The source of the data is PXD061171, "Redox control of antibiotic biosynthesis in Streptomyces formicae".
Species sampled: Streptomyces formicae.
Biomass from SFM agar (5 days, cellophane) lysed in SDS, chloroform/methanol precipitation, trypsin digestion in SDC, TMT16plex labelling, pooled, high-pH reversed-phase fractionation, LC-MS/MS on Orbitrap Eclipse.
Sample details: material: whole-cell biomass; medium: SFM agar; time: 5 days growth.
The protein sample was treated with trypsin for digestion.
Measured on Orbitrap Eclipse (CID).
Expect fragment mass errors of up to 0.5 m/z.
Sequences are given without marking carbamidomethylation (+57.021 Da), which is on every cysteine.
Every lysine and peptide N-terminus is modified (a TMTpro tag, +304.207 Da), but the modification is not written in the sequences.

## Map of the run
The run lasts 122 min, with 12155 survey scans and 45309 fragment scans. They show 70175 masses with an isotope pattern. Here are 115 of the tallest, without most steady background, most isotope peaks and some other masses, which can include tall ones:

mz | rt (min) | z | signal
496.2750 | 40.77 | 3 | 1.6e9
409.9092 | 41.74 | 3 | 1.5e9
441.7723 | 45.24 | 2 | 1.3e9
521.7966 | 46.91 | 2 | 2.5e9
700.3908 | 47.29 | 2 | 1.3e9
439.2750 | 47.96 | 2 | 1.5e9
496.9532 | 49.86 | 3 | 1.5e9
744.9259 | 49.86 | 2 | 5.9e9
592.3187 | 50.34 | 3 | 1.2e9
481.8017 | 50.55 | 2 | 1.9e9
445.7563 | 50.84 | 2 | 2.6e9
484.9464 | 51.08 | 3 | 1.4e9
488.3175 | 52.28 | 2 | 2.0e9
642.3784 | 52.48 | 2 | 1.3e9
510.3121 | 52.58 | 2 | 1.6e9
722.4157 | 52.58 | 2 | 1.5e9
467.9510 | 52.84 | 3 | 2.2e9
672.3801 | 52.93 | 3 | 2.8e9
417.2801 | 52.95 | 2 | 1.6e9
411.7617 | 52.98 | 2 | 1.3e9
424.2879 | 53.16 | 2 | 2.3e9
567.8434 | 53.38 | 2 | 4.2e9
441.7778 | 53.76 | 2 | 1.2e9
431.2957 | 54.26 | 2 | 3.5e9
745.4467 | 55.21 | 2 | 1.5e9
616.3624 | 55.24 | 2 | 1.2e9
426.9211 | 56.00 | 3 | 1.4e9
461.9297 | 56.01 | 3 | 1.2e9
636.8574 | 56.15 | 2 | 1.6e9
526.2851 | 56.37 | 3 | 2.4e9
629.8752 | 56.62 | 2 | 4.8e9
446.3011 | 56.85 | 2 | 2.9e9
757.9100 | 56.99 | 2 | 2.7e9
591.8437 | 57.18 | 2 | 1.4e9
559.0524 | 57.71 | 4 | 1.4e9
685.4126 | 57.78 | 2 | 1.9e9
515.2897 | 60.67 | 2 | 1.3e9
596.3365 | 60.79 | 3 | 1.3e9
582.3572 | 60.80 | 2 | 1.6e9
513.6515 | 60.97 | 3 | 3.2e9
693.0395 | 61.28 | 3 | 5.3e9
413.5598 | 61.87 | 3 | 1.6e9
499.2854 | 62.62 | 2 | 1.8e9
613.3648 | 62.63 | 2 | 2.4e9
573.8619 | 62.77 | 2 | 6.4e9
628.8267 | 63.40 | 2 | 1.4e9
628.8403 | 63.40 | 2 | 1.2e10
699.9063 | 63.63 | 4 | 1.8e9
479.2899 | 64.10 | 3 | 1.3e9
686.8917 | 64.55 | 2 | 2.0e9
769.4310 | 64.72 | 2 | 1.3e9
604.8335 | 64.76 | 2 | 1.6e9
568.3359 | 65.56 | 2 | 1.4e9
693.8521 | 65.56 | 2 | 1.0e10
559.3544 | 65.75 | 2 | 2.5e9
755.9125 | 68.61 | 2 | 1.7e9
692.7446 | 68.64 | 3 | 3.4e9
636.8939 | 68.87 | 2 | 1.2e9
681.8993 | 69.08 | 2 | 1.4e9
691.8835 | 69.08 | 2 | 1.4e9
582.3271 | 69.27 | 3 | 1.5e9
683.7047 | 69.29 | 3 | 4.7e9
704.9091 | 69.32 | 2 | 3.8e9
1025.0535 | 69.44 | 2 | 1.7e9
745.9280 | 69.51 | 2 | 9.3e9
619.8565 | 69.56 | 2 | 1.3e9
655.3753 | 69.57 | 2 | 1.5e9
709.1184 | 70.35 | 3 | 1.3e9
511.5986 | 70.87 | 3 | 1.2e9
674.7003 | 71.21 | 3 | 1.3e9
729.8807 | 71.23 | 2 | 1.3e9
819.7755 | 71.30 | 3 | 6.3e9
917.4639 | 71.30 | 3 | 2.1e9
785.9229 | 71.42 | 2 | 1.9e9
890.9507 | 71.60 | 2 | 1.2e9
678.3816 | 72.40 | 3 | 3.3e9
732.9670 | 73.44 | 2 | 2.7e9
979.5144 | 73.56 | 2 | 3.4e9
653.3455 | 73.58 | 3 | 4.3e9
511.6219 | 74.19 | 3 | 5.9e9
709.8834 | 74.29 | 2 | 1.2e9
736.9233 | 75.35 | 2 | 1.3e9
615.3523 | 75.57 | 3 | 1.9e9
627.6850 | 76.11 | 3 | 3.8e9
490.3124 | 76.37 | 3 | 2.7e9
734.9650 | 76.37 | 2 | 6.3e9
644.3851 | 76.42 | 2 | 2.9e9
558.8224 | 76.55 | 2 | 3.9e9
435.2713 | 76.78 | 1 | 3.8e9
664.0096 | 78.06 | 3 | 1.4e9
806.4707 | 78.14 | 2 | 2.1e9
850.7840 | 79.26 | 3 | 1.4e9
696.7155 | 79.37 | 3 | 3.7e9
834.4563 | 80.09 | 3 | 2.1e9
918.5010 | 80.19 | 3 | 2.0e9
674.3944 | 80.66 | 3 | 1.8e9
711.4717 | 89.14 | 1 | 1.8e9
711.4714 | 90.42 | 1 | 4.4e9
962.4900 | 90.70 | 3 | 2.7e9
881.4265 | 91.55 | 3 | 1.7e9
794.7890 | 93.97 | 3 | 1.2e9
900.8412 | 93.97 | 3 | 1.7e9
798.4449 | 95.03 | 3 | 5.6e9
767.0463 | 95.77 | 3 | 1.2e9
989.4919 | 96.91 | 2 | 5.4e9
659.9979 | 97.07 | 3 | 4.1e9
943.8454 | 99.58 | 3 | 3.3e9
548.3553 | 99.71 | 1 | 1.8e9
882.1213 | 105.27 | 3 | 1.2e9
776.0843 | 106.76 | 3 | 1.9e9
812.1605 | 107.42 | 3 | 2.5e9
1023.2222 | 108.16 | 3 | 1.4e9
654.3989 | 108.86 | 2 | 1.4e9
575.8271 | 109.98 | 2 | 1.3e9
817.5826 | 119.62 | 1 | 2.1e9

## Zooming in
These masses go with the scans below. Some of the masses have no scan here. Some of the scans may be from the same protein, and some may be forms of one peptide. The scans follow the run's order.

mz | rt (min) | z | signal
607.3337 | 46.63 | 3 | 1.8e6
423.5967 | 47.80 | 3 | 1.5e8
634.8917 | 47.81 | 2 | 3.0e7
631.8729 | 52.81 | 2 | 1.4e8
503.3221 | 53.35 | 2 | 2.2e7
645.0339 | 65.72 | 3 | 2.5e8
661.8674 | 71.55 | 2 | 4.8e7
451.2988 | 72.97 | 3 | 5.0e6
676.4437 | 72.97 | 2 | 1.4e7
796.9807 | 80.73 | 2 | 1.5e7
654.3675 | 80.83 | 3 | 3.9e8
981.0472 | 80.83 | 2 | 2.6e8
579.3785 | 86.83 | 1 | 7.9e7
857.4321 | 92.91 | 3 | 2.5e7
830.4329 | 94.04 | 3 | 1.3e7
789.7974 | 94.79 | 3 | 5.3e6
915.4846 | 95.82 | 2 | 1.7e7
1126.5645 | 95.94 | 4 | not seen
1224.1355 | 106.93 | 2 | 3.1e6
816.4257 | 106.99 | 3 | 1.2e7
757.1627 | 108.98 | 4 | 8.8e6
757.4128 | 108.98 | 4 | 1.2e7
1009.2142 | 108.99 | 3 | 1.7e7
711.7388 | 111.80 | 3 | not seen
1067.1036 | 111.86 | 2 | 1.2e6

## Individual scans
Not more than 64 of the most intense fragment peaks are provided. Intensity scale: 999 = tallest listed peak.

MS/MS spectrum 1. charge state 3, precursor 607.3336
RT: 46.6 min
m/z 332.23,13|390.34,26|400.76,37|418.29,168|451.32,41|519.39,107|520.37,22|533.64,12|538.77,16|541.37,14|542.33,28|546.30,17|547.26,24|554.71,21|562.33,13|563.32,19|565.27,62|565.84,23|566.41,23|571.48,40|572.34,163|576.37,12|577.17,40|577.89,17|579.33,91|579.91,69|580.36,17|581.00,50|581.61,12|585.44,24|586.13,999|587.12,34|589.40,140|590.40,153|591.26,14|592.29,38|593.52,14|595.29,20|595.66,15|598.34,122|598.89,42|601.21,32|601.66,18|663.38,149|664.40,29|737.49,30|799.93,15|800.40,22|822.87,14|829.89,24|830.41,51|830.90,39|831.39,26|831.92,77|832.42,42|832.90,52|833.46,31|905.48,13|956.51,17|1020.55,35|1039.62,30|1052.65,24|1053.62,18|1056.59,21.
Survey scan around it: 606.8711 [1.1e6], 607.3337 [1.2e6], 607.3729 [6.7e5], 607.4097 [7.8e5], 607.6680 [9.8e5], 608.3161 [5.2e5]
Suggested sequence: TIAM(ox)PADHPDK
Match confidence: near certain
Labelled peaks:
572.34  b3-H2O
590.40  b3
663.38  y3
519.39  b2
579.33  b8^2
451.32  y1
400.76  y4^2
1020.55  b7
737.49  b4
664.40  y3 iso1
542.33  y7^2
520.37  b2 iso1
800.40  y4
591.26  b3 iso1
905.48  b6

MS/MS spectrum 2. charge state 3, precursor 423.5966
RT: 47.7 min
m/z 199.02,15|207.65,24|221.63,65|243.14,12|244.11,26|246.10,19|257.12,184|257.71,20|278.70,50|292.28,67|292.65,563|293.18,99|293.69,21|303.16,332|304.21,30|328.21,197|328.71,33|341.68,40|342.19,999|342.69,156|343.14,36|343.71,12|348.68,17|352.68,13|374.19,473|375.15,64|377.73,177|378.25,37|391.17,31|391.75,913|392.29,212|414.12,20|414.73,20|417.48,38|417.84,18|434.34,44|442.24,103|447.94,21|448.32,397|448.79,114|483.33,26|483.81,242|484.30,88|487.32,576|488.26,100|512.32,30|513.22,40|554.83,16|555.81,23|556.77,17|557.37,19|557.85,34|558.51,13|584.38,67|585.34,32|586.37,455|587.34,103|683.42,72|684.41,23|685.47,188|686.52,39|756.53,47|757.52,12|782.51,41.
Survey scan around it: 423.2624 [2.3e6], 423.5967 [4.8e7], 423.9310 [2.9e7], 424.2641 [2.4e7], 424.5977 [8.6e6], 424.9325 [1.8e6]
Suggested sequence: HAAVVLAGAR
Match confidence: near certain
Labelled peaks:
342.19  b4^2
391.75  b5^2
487.32  y5
292.65  b3^2
374.19  y4
586.37  y6
448.32  b6^2
303.16  y3
483.81  b7^2
685.47  y7
257.12  b2^2
442.24  b1
587.34  y6 iso1
488.26  y5 iso1
683.42  b4
584.38  b3
221.63  b1^2
375.15  y4 iso1
756.53  y8
782.51  b5
513.22  b2
686.52  y7 iso1
585.34  b3 iso1
512.32  b8^2
244.11  y5^2
684.41  b4 iso1
757.52  y8 iso1

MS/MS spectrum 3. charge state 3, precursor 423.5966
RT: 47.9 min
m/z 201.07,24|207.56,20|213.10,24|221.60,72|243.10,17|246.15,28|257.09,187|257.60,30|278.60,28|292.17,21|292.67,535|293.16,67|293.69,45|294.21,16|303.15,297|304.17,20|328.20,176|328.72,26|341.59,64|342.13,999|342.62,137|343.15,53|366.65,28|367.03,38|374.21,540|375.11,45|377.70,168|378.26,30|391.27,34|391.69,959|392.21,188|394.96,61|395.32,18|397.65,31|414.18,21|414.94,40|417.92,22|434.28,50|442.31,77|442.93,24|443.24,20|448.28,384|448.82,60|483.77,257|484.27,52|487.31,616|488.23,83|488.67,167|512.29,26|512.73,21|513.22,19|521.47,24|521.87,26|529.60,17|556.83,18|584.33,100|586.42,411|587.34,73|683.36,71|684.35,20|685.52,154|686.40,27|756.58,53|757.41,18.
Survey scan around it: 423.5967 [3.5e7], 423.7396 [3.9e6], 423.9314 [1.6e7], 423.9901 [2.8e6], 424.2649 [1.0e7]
Same precursor as scan 2 and at about the same time. Shared peaks include that scan's b6^2, b7^2, b8^2, y3, y4, y5, y6 and y7.
Suggested sequence: HAAVVLAGAR
Match confidence: near certain
Labelled peaks:
342.13  b4^2
391.69  b5^2
487.31  y5
374.21  y4
292.67  b3^2
586.42  y6
448.28  b6^2
303.15  y3
483.77  b7^2
257.09  b2^2
685.52  y7
584.33  b3
488.23  y5 iso1
442.31  b1
587.34  y6 iso1
683.36  b4
375.11  y4 iso1
246.15  y2
686.40  y7 iso1
512.29  b8^2
684.35  b4 iso1

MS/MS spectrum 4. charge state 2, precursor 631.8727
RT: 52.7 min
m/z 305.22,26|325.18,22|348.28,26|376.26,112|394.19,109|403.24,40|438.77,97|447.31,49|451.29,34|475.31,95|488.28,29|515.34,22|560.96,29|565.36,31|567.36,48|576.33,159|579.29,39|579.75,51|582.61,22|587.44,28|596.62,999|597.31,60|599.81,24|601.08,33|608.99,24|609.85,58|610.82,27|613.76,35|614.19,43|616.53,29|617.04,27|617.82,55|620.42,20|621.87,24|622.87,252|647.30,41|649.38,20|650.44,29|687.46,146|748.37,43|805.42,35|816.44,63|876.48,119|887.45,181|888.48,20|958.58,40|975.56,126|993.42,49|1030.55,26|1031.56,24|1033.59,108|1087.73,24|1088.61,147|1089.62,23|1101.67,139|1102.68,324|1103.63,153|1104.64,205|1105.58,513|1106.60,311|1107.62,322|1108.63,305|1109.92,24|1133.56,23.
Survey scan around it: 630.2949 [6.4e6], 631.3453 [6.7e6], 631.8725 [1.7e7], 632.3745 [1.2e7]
Suggested sequence: AAEATGAVLR
Match confidence: near certain
Labelled peaks:
622.87  p-H2O^2
887.45  y9
576.33  b3
1088.61  b9
687.46  y7
975.56  b8
876.48  b7
376.26  b1
816.44  y8
447.31  b2
748.37  b5
647.30  b4
805.42  b6
348.28  a1
1089.62  b9 iso1
515.34  y5
888.48  y9 iso1

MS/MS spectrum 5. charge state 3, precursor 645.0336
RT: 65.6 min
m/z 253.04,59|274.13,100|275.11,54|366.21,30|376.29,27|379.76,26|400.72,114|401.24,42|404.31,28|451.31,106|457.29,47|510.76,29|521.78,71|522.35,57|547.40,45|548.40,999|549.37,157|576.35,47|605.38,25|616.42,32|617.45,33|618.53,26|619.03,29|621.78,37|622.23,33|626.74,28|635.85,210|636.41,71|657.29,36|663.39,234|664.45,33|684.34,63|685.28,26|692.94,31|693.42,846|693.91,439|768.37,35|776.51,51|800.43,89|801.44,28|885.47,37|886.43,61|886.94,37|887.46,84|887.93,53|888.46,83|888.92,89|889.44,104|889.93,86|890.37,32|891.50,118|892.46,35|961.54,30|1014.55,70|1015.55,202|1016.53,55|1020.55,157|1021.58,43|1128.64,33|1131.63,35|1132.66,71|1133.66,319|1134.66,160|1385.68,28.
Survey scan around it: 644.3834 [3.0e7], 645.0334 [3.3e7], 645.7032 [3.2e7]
Suggested sequence: ATVSLDELHDPK
Match confidence: near certain
Labelled peaks:
548.40  y2
693.42  b10^2
1133.66  b8
663.39  y3 or b4
635.85  y8^2 or b9^2
1134.66  b8 iso1
549.37  y2 iso1
1020.55  b7
891.50  b6
400.72  y4^2
451.31  y1
800.43  y4
521.78  y6^2
684.34  b10-H2O^2
776.51  b5
576.35  b3
457.29  y5^2
1021.58  b7 iso1
892.46  b6 iso1
510.76  b7^2
801.44  y4 iso1
1385.68  b10
376.29  b1

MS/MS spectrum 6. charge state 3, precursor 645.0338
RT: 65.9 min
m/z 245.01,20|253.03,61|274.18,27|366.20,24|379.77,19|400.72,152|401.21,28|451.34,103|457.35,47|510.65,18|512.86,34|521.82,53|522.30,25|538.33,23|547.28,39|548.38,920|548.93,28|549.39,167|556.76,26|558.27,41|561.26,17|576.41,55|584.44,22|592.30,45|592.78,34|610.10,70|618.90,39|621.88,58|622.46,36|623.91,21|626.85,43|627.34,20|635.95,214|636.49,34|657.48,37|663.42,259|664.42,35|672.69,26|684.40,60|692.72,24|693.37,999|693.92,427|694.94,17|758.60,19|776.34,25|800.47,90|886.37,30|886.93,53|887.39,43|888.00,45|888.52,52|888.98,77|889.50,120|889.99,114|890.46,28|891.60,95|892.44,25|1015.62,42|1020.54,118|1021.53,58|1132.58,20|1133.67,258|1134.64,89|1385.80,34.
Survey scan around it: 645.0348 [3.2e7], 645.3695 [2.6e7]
The same precursor as scan 5 and at about the same time. Recurring here: that scan's b10, b10^2, y1, y2, y4, y4^2, y5^2 and y6^2.
Suggested sequence: ATVSLDELHDPK
Match confidence: near certain
Labelled peaks:
693.37  b10^2
548.38  y2
663.42  y3 or b4
1133.67  b8
635.95  y8^2 or b9^2
400.72  y4^2
1020.54  b7
451.34  y1
891.60  b6
800.47  y4
1134.64  b8 iso1
684.40  b10-H2O^2
1021.53  b7 iso1
576.41  b3
521.82  y6^2
457.35  y5^2
1385.80  b10
892.44  b6 iso1

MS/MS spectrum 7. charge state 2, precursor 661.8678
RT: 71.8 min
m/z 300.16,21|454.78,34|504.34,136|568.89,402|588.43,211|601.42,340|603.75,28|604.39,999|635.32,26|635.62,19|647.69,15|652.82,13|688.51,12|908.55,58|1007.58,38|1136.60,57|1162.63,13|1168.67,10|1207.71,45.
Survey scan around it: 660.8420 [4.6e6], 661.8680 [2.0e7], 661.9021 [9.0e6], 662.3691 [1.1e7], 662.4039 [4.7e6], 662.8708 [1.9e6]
Suggested sequence: ALAGAGYVEAP
Match confidence: very likely
Labelled peaks:
504.34  b8^2
908.55  b7
1136.60  b9
1207.71  b10
1007.58  b8
635.32  y6
688.51  b5

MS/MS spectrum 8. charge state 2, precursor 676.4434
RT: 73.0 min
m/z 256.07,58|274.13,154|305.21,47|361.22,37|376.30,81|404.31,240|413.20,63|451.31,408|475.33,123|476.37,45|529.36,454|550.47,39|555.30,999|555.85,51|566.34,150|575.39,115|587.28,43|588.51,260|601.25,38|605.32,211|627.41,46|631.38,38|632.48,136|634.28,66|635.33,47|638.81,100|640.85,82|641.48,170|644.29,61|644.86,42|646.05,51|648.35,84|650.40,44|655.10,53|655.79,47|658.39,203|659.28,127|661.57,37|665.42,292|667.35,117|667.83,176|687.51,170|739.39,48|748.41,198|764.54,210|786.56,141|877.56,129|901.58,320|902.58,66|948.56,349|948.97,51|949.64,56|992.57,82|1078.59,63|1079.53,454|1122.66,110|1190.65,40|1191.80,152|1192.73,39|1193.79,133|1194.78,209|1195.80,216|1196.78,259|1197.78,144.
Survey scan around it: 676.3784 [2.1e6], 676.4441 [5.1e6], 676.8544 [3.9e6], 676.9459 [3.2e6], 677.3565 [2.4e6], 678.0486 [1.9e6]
Suggested sequence: VALVVDK
Match confidence: near certain
Labelled peaks:
451.31  y1
948.56  y6
901.58  b6
665.42  y3
588.51  b3
404.31  b1
764.54  y4
687.51  b4
566.34  y2
786.56  b5
877.56  y5
475.33  b2
667.35  p-H2O^2
648.35  y3-NH3
376.30  a1
902.58  b6 iso1
476.37  b2 iso1

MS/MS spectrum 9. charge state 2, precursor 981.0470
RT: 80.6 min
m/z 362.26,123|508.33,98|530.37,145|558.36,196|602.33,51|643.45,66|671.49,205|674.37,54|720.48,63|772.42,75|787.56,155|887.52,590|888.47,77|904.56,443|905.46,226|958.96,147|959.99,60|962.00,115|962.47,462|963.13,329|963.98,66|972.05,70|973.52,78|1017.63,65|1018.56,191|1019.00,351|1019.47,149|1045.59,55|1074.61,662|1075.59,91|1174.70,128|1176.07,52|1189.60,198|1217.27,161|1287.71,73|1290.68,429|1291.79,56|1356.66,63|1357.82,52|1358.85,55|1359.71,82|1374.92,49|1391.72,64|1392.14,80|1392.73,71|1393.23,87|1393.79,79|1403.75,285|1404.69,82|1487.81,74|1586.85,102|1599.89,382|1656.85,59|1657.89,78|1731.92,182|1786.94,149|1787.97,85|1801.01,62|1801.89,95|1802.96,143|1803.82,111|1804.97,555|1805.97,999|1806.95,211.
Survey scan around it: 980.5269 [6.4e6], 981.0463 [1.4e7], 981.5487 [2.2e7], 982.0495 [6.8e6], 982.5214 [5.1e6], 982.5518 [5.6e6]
Suggested sequence: GPVLTDTGELSLVAER
Match confidence: near certain
Labelled peaks:
1074.61  y10
887.52  b6
1290.68  y12
1599.89  y15
1403.75  y13
671.49  b4
1189.60  y11
558.36  b3
787.56  y7
1786.94  b15
530.37  a3
1174.70  b9
362.26  b1
1586.85  b13
1075.59  y10 iso1
1787.97  b15 iso1
1404.69  y13 iso1
1657.89  b14
973.52  y9
888.47  b6 iso1
772.42  b5
1487.81  b12
1287.71  b10
972.05  p-H2O^2
643.45  a4
1017.63  a8
1356.66  b11-H2O
1291.79  y12 iso1
1045.59  b8
674.37  y6
1357.82  b11-H2O iso1
1374.92  b11

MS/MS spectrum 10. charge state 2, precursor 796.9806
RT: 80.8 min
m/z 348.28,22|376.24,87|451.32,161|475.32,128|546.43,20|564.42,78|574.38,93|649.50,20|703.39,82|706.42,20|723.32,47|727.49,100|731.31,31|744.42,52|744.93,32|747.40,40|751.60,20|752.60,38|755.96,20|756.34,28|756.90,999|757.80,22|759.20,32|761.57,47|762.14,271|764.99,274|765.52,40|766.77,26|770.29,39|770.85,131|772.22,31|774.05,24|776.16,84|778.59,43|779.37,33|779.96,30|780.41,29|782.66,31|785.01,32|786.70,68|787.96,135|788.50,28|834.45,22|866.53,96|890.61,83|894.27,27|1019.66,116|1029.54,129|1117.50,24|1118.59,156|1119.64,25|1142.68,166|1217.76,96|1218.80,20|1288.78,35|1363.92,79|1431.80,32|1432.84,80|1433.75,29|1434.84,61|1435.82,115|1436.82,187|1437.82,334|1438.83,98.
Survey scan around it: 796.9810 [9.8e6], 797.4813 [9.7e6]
Suggested sequence: AVVEYYLK
Match confidence: near certain
Labelled peaks:
1142.68  b7
451.32  y1
1118.59  y6
787.96  p-H2O^2
1029.54  b6
475.32  b2
1019.66  y5
727.49  y3
1217.76  y7
866.53  b5
574.38  b3
376.24  b1
890.61  y4
703.39  b4
564.42  y2
1119.64  y6 iso1
348.28  a1
1218.80  y7 iso1

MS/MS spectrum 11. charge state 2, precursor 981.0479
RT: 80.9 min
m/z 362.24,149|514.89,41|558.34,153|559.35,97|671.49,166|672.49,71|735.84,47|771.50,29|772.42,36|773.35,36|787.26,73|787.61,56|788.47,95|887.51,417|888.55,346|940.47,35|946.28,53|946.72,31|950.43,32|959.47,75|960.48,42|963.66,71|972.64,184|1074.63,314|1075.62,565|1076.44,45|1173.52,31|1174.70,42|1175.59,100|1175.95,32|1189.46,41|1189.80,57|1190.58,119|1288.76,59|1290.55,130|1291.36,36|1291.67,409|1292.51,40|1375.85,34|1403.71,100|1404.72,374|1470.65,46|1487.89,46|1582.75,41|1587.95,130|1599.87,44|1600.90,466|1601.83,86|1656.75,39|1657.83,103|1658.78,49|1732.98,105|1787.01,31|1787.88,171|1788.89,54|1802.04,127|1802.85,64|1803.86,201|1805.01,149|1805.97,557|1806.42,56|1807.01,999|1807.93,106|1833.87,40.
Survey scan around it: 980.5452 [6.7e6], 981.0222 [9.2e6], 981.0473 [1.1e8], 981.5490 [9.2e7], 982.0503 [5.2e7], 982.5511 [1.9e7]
Same precursor as scan 9 and at about the same time. Recurring here: that scan's b14, b15, y7, y10, y11, y12, y13 and y15.
Suggested sequence: GPVLTDTGELSLVAER
Match confidence: near certain
Labelled peaks:
887.51  b6
1074.63  y10
671.49  b4
558.34  b3
362.24  b1
1290.55  y12
1657.83  b14
1403.71  y13
672.49  b4 iso1
787.61  y7
1658.78  b14 iso1
1487.89  b12
1599.87  y15
1174.70  b9
1189.46  y11
1582.75  y15-NH3
1291.36  y12 iso1
772.42  b5
1787.01  b15

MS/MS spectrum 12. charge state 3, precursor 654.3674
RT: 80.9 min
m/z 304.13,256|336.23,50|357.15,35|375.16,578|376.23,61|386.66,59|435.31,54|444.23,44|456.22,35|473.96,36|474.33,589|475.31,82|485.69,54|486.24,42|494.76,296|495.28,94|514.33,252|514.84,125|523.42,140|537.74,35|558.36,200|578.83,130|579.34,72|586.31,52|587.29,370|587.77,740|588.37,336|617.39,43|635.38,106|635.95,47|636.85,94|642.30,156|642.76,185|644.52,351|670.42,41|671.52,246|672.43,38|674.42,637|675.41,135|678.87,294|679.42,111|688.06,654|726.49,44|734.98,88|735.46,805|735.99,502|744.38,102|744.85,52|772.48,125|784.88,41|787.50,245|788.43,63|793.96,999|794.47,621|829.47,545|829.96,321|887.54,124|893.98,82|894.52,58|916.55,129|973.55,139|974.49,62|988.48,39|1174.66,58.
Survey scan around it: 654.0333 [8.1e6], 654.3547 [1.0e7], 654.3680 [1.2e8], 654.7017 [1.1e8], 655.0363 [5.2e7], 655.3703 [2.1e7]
The same neutral mass as scan 11, in a different charge state and at about the same time. The peaks in common include scan 11's b3, b4, b5, b6, b9 and y7.
Suggested sequence: GPVLTDTGELSLVAER
Match confidence: near certain
Labelled peaks:
793.96  b13^2
735.46  b12-H2O^2
587.77  b9^2
688.06  b11^2
674.42  y6
474.33  y4
375.16  y3
829.47  b14^2
587.29  y5
644.52  b10^2
494.76  b7^2
678.87  b11-H2O^2
304.13  y2
514.33  b8-H2O^2
671.52  b4
787.50  y7
558.36  b3
523.42  b8^2
973.55  y9
675.41  y6 iso1
578.83  b9-H2O^2
916.55  y8
772.48  b5
887.54  b6
635.38  b10-H2O^2
744.38  b12^2
636.85  y12-H2O^2
893.98  b15^2
475.31  y4 iso1
788.43  y7 iso1
974.49  y9 iso1
376.23  y3 iso1
1174.66  b9
586.31  y11-H2O^2
988.48  b7
672.43  b4 iso1
357.15  y3-H2O
537.74  y10^2
456.22  y4-H2O

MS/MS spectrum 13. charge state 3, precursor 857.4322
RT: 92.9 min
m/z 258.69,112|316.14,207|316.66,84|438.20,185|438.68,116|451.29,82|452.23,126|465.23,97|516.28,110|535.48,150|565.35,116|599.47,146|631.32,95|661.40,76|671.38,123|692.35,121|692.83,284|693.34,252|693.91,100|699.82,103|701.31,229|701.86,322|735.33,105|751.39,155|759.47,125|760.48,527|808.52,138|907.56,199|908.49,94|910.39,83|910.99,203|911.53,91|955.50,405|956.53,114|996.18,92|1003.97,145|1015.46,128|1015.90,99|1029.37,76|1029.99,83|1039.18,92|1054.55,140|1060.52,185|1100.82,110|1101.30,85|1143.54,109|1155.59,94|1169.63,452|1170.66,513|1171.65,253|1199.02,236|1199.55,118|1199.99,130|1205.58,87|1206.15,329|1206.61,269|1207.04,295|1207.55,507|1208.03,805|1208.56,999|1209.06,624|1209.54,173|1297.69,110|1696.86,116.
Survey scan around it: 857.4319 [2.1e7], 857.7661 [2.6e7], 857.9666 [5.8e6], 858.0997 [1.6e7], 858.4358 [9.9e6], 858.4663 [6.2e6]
Suggested sequence: FIGEGVFDQLGLDEDDANRR
Match confidence: near certain
Labelled peaks:
1169.63  b8
1199.02  b19^2
316.14  y5^2
907.56  b6
438.20  y7^2
751.39  b4
1054.55  b7
808.52  b5
452.23  b1
692.35  y12-H2O^2
565.35  b2
258.69  y4^2
516.28  y4
1297.69  b9
1143.54  y10-NH3
631.32  y5
908.49  b6 iso1
910.39  y16^2

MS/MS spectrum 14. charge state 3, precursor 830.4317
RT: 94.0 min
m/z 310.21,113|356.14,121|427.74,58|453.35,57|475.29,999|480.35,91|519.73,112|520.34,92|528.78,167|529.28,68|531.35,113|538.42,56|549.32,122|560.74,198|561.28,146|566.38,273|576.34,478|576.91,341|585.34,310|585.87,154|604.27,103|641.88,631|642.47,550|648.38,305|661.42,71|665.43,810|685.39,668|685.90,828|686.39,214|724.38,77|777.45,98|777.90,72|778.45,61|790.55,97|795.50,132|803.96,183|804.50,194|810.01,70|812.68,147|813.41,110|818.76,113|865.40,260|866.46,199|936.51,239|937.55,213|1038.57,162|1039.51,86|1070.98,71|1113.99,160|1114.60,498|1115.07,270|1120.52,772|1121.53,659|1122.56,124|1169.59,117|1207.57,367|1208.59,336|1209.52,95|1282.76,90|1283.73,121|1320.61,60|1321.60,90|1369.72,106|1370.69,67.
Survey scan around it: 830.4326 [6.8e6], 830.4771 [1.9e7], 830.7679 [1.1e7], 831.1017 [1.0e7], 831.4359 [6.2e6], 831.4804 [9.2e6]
Suggested sequence: ATTLYDSLLSPSAPHPPSSPF
Match confidence: very likely
Labelled peaks:
1120.52  y11
685.39  b10^2
1121.53  y11 iso1
641.88  b9^2
1207.57  y12
1208.59  y12 iso1
585.34  b8^2
865.40  y8
936.51  y9
560.74  y11^2
803.96  b13-H2O^2
1038.57  b7-H2O
1113.99  b19^2
1169.59  b8
818.76  y16^2
813.41  b13^2
1369.72  b10
604.27  y12^2
777.45  b12^2
1282.76  b9
1039.51  b7-H2O iso1
1070.98  b18^2
1370.69  b10 iso1
1320.61  y13
427.74  b5^2

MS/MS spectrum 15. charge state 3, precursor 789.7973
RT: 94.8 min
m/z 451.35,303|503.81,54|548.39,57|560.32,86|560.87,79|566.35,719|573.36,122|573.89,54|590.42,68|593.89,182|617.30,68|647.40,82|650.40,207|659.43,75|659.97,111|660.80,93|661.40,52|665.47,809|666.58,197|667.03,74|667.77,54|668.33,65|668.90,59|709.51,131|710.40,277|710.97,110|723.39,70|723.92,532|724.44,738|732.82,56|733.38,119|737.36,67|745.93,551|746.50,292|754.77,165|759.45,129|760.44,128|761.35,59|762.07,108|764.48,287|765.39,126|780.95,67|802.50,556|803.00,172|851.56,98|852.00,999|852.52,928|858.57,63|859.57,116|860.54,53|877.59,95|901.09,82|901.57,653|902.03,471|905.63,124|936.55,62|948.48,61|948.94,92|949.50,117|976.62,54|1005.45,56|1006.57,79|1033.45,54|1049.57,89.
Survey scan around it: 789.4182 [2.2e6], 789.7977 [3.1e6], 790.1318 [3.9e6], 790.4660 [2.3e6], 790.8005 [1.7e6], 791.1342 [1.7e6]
Relative to scan 8, this peptide measures about 1015.50 Da heavier. The peaks in common include that scan's y1, y2, y3, y4 and y5.
Suggested sequence: ISGFPVATQDVALVVDK
Match confidence: near certain
Labelled peaks:
852.00  b14^2
665.47  y3
566.35  y2
901.57  b15^2
802.50  b13^2
745.93  b12^2
451.35  y1
764.48  y4
710.40  b11^2
666.58  y3 iso1
709.51  b4
765.39  y4 iso1
905.63  b6
859.57  y5-H2O
877.59  y5
647.40  y3-H2O
548.39  y2-H2O
976.62  b7

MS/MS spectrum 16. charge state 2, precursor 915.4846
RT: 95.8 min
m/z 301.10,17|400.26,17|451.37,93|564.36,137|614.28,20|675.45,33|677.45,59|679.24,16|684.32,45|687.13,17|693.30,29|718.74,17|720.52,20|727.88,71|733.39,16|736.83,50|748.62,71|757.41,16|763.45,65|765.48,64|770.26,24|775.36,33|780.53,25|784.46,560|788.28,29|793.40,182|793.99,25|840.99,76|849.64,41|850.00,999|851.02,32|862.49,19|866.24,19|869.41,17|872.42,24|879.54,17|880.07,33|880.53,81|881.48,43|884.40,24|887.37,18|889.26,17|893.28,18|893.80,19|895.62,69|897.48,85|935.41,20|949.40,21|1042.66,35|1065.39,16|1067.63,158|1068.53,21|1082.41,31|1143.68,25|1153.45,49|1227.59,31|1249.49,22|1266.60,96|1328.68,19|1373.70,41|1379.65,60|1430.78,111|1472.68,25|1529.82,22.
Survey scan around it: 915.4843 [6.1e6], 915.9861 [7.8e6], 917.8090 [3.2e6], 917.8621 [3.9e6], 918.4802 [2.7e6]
Suggested sequence: STWTTSVCTGSLIL
Match confidence: very likely
Labelled peaks:
1067.63  b7
763.45  y7
1227.59  b8
1472.68  b11
780.53  b4
1068.53  b7 iso1
949.40  y9
1328.68  b9

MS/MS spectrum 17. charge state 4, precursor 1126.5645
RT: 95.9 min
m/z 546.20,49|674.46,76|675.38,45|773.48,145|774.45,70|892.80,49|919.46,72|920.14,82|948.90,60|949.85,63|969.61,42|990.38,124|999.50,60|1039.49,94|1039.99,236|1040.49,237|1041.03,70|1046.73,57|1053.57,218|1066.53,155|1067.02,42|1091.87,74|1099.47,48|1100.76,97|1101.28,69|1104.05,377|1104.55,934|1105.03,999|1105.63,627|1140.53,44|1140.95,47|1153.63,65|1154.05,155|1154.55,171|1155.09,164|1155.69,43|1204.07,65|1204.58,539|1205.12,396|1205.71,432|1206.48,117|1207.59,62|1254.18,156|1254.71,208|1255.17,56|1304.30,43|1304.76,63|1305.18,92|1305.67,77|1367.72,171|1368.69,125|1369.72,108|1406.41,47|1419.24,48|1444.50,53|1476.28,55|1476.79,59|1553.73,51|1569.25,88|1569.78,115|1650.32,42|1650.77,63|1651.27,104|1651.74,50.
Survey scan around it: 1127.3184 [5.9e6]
Suggested sequence: LQQVGCDVYGQ(deam)DDLTVTVPSWRPDLAEPNDLAEEVIR
Match confidence: likely
Other possibilities: LQQVGCDVYGQDDLTVTVPSWRPDLAEPN(deam)DLAEEVIR [long shot]
Labelled peaks under the best match:
1104.55  y19^2
1040.49  y9-H2O or y28-H2O^3
1367.72  b9
1154.05  y20^2
773.48  b4
1368.69  b9 iso1
990.38  b6
1100.76  y29^3
1569.25  y28^2
674.46  b3
774.45  b4 iso1
1204.07  y21^2
1553.73  b11
546.20  b2
1304.30  y23^2
1650.32  y29^2

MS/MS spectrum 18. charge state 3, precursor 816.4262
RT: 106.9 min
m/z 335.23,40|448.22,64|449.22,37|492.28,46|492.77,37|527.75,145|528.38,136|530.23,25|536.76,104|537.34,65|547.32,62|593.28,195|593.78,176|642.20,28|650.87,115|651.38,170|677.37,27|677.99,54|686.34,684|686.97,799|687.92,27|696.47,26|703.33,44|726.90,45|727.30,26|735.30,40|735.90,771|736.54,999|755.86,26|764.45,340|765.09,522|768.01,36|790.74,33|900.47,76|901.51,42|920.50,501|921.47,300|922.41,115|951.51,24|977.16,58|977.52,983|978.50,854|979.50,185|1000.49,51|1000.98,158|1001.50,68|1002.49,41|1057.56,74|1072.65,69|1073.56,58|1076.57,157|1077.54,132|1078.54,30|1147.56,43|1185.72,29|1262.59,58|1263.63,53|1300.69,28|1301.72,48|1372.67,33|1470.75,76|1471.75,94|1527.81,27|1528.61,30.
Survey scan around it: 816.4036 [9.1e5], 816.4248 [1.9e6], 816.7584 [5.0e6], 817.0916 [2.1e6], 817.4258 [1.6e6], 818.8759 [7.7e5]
Suggested sequence: LYDGFTALDAVGPFEVLCR
Match confidence: near certain
Labelled peaks:
977.52  y8
735.90  b11^2
686.34  b10^2
920.50  y7
764.45  b12^2
921.47  y7 iso1
593.28  b8^2
1000.98  b16^2
1076.57  y9
1077.54  y9 iso1
650.87  b9^2
536.76  b7^2
900.47  b5
1470.75  b11
1072.65  b7
1001.50  b6
448.22  y3
547.32  y4
1073.56  b7 iso1
1262.59  y11
1263.63  y11 iso1
726.90  b11-H2O^2
1147.56  y10
901.51  b5 iso1
1002.49  b6 iso1
335.23  y2
1185.72  b8
1300.69  b9
1527.81  b12
677.37  b10-H2O^2
696.47  b3

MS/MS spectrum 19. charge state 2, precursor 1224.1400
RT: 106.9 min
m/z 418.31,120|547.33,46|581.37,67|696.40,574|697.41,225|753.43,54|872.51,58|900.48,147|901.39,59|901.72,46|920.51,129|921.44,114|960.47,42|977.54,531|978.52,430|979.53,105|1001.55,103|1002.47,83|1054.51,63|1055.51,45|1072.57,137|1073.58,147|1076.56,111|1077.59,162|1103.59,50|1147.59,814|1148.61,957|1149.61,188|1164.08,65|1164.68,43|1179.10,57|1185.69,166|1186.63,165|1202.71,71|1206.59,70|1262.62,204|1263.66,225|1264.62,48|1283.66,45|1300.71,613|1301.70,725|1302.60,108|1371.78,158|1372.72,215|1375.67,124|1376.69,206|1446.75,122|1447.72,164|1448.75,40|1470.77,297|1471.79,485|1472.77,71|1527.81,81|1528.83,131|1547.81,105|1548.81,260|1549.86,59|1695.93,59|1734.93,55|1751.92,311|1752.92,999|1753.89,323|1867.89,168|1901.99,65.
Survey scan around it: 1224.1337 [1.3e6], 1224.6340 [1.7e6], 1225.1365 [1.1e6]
The same neutral mass as scan 18, at another charge and at about the same time. Recurring here: that scan's b11, b12, y4, y7, y8, y9, y10 and y11.
Suggested sequence: LYDGFTALDAVGPFEVLCR
Match confidence: very likely
Labelled peaks:
1147.59  y10
1300.71  b9
696.40  b3
977.54  y8
1751.92  y16
1470.77  b11
697.41  b3 iso1
1262.62  y11
1185.69  b8
1371.78  b10
900.48  b5
1072.57  b7
920.51  y7
1375.67  y12
1446.75  y13
418.31  b1
1076.56  y9
1547.81  y14
1001.55  b6
1002.47  b6 iso1
1527.81  b12
581.37  b2
1054.51  b7-H2O
901.39  b5 iso1
872.51  a5
1734.93  y16-NH3
753.43  b4
547.33  y4
1055.51  b7-H2O iso1
1283.66  b9-NH3
960.47  y8-NH3

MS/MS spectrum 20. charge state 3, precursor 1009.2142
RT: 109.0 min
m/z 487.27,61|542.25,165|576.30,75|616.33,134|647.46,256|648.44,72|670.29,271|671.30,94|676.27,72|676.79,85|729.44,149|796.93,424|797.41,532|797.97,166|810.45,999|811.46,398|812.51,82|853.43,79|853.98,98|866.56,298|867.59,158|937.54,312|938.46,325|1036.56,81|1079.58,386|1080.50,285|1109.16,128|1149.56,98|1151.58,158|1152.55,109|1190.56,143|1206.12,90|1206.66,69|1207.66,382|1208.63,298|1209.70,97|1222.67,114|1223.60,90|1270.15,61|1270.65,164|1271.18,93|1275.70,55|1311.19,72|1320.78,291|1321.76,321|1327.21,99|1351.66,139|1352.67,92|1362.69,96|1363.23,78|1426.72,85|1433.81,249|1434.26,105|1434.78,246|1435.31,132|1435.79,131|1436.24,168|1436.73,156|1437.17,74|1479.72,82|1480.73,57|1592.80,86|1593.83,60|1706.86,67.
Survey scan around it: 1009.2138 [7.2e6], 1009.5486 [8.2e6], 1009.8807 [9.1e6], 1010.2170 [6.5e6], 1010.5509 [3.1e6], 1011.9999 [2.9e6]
Suggested sequence: TAGLYPEDAEQLLLQAAAHLELAGAR
Match confidence: near certain
Labelled peaks:
810.45  b5
796.93  b12^2
811.46  b5 iso1
1079.58  y11
1207.66  y12
938.46  y18^2
937.54  y9
866.56  y8
1208.63  y12 iso1
1320.78  y13
1080.50  y11 iso1
647.46  b4
1433.81  y14
1270.65  b21^2
867.59  y8 iso1
1151.58  b8
729.44  y7
1190.56  y22^2 or y12-NH3
1351.66  b10
616.33  y6
1222.67  b9
1152.55  b8 iso1
1327.21  b22^2
1149.56  b19^2
1362.69  b23^2
1352.67  b10 iso1
1206.12  b20^2
1223.60  b9 iso1
1592.80  b12
1426.72  b25^2
1479.72  b11
1036.56  b7
853.43  b13^2
576.30  b8^2
648.44  b4 iso1
676.27  b10^2
1311.19  y25^2
487.27  y5
1593.83  b12 iso1
1480.73  b11 iso1

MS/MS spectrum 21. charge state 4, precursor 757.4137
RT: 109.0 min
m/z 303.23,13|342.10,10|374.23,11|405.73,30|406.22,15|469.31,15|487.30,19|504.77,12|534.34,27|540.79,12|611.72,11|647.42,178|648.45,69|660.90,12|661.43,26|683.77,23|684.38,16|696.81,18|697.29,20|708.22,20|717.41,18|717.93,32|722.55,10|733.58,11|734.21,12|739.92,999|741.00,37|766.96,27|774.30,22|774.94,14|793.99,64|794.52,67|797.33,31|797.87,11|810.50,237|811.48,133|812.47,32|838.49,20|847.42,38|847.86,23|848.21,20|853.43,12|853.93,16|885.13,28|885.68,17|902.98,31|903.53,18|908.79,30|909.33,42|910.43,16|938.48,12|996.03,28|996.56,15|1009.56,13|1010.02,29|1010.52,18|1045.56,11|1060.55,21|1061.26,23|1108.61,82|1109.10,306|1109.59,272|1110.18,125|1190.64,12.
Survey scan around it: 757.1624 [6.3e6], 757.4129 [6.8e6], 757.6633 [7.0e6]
Suggested sequence: TAGLYPEDAEQ(deam)LLLQAAAHLELAGAR
Match confidence: toss-up
Other possibilities: TAGLYPEDAEQLLLQAAAHLELAGAR picked at isotope +1 [long shot]; TAGLYPEDAEQLLLQ(deam)AAAHLELAGAR [long shot]
Labelled peaks under the best match:
739.92  y21^3
1109.10  y21^2
810.50  b5
647.42  b4
811.48  b5 iso1
648.45  b4 iso1
902.98  y17^2
1010.02  b16^2
996.03  y19^2
534.34  b3
774.30  y15^2
1060.55  y20^2
838.49  y16^2

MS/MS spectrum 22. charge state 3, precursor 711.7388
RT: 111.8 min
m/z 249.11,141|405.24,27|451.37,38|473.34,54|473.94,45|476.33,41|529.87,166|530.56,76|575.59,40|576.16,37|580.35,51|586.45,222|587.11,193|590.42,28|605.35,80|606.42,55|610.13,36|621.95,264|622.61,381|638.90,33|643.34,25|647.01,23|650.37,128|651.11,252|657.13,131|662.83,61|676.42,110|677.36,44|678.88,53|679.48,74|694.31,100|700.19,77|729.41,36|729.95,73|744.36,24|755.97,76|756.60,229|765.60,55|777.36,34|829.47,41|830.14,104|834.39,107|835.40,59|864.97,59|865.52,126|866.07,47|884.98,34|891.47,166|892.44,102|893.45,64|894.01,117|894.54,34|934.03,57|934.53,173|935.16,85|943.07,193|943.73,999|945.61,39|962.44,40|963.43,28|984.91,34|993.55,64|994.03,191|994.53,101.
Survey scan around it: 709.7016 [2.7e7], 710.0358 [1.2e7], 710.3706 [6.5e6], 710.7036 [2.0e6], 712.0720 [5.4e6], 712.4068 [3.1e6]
Suggested sequence: TVDLLVLLAGGTAEAGVTE
Match confidence: very likely
Labelled peaks:
621.95  b9^2
943.07  b17^2
994.03  b18^2
891.47  y10
249.11  y2
650.37  b10^2
894.01  b16^2
676.42  y7
834.39  y9
892.44  y10 iso1
605.35  y6
835.40  y9 iso1
677.36  y7 iso1
476.33  y5
962.44  y11
945.61  b6
777.36  y8
963.43  y11 iso1
405.24  y4

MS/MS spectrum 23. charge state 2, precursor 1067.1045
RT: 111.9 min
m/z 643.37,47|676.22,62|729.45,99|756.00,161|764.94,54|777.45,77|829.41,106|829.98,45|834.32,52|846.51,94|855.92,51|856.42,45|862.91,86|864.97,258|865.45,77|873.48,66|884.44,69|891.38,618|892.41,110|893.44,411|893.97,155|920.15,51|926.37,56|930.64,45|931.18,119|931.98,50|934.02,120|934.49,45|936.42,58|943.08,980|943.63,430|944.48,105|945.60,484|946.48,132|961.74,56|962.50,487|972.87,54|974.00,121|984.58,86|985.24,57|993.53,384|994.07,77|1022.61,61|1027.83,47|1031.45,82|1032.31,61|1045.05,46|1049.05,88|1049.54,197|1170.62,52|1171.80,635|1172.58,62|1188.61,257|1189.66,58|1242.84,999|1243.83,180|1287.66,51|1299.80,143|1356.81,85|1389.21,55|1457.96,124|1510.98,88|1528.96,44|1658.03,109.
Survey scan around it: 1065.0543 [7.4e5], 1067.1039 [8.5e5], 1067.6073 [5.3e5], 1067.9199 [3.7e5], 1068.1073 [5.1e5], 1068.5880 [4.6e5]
The same neutral mass as scan 22, at another charge and at about the same time. Recurring here: that scan's b6, y7, y8, y9, y10 and y11.
Suggested sequence: TVDLLVLLAGGTAEAGVTE
Match confidence: near certain
Labelled peaks:
1242.84  b9
1171.80  b8
891.38  y10
962.50  y11
945.60  b6
1188.61  y13
1243.83  b9 iso1
1299.80  b10
946.48  b6 iso1
1457.96  b12
892.41  y10 iso1
1658.03  b14
846.51  b5
1510.98  b13-H2O
1356.81  b11
777.45  y8
873.48  y10-H2O
676.22  y7
1189.66  y13 iso1
834.32  y9
1170.62  y13-H2O
1287.66  y14
1528.96  b13

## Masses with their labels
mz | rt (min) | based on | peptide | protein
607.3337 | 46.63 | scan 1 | TIAM(ox)PADHPDK | pheT
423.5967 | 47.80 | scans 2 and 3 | HAAVVLAGAR | pheT
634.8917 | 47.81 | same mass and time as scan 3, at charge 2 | HAAVVLAGAR | pheT
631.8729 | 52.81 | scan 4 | AAEATGAVLR | pheT
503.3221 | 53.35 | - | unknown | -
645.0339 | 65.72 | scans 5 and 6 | ATVSLDELHDPK | Preprotein translocase subunit SecA (A0A291Q940)
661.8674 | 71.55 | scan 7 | ALAGAGYVEAP | pheT
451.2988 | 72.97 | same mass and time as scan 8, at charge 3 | VALVVDK | pheT
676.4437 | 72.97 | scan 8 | VALVVDK | pheT
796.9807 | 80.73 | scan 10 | AVVEYYLK | pheT
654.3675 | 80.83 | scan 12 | GPVLTDTGELSLVAER | ThiJ/PfpI family protein (A0A291Q318)
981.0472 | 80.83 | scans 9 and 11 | GPVLTDTGELSLVAER | ThiJ/PfpI family protein (A0A291Q318)
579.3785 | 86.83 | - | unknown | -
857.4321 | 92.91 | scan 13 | FIGEGVFDQLGLDEDDANRR | pheT
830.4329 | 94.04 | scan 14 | ATTLYDSLLSPSAPHPPSSPF | Preprotein translocase subunit SecA (A0A291Q940)
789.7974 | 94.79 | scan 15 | ISGFPVATQDVALVVDK | pheT
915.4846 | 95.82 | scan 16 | STWTTSVCTGSLIL | ThiJ/PfpI family protein (A0A291Q318)
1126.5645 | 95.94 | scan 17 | LQQVGCDVYGQ(deam)DDLTVTVPSWRPDLAEPNDLAEEVIR (uncertain) | pheT, if the peptide is right
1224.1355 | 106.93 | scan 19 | LYDGFTALDAVGPFEVLCR | ThiJ/PfpI family protein (A0A291Q318)
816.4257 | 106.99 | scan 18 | LYDGFTALDAVGPFEVLCR | ThiJ/PfpI family protein (A0A291Q318)
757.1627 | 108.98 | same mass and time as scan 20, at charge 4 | TAGLYPEDAEQLLLQAAAHLELAGAR | Preprotein translocase subunit SecA (A0A291Q940)
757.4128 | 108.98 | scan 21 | TAGLYPEDAEQ(deam)LLLQAAAHLELAGAR (uncertain) | Preprotein translocase subunit SecA (A0A291Q940)
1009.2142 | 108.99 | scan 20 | TAGLYPEDAEQLLLQAAAHLELAGAR | Preprotein translocase subunit SecA (A0A291Q940)
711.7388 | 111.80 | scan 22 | TVDLLVLLAGGTAEAGVTE | pheT
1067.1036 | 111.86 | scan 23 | TVDLLVLLAGGTAEAGVTE | pheT

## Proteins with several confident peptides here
- Scans 1, 2, 3, 4, 7, 8, 10, 13, 15, 22 and 23: 9 peptides of Phenylalanine--tRNA ligase beta subunit (pheT, A0A291Q3X9). These scans cover residues 391-409, 418-428, 512-522, 526-545, 628-637, 741-757, 762-769 and 826-835 of its 837 residues. Scan 17 may belong here too.
- Scans 5, 6, 14, 20 and 21: 3 peptides of Preprotein translocase subunit SecA (KY5_3018, A0A291Q940). These scans cover residues 26-51, 54-74 and 183-194 of its 350 residues.
- Scans 9, 11, 12, 16, 18 and 19: 3 peptides of ThiJ/PfpI family protein (KY5_0869, A0A291Q318). These scans cover residues 59-77, 92-107 and 148-161 of its 266 residues.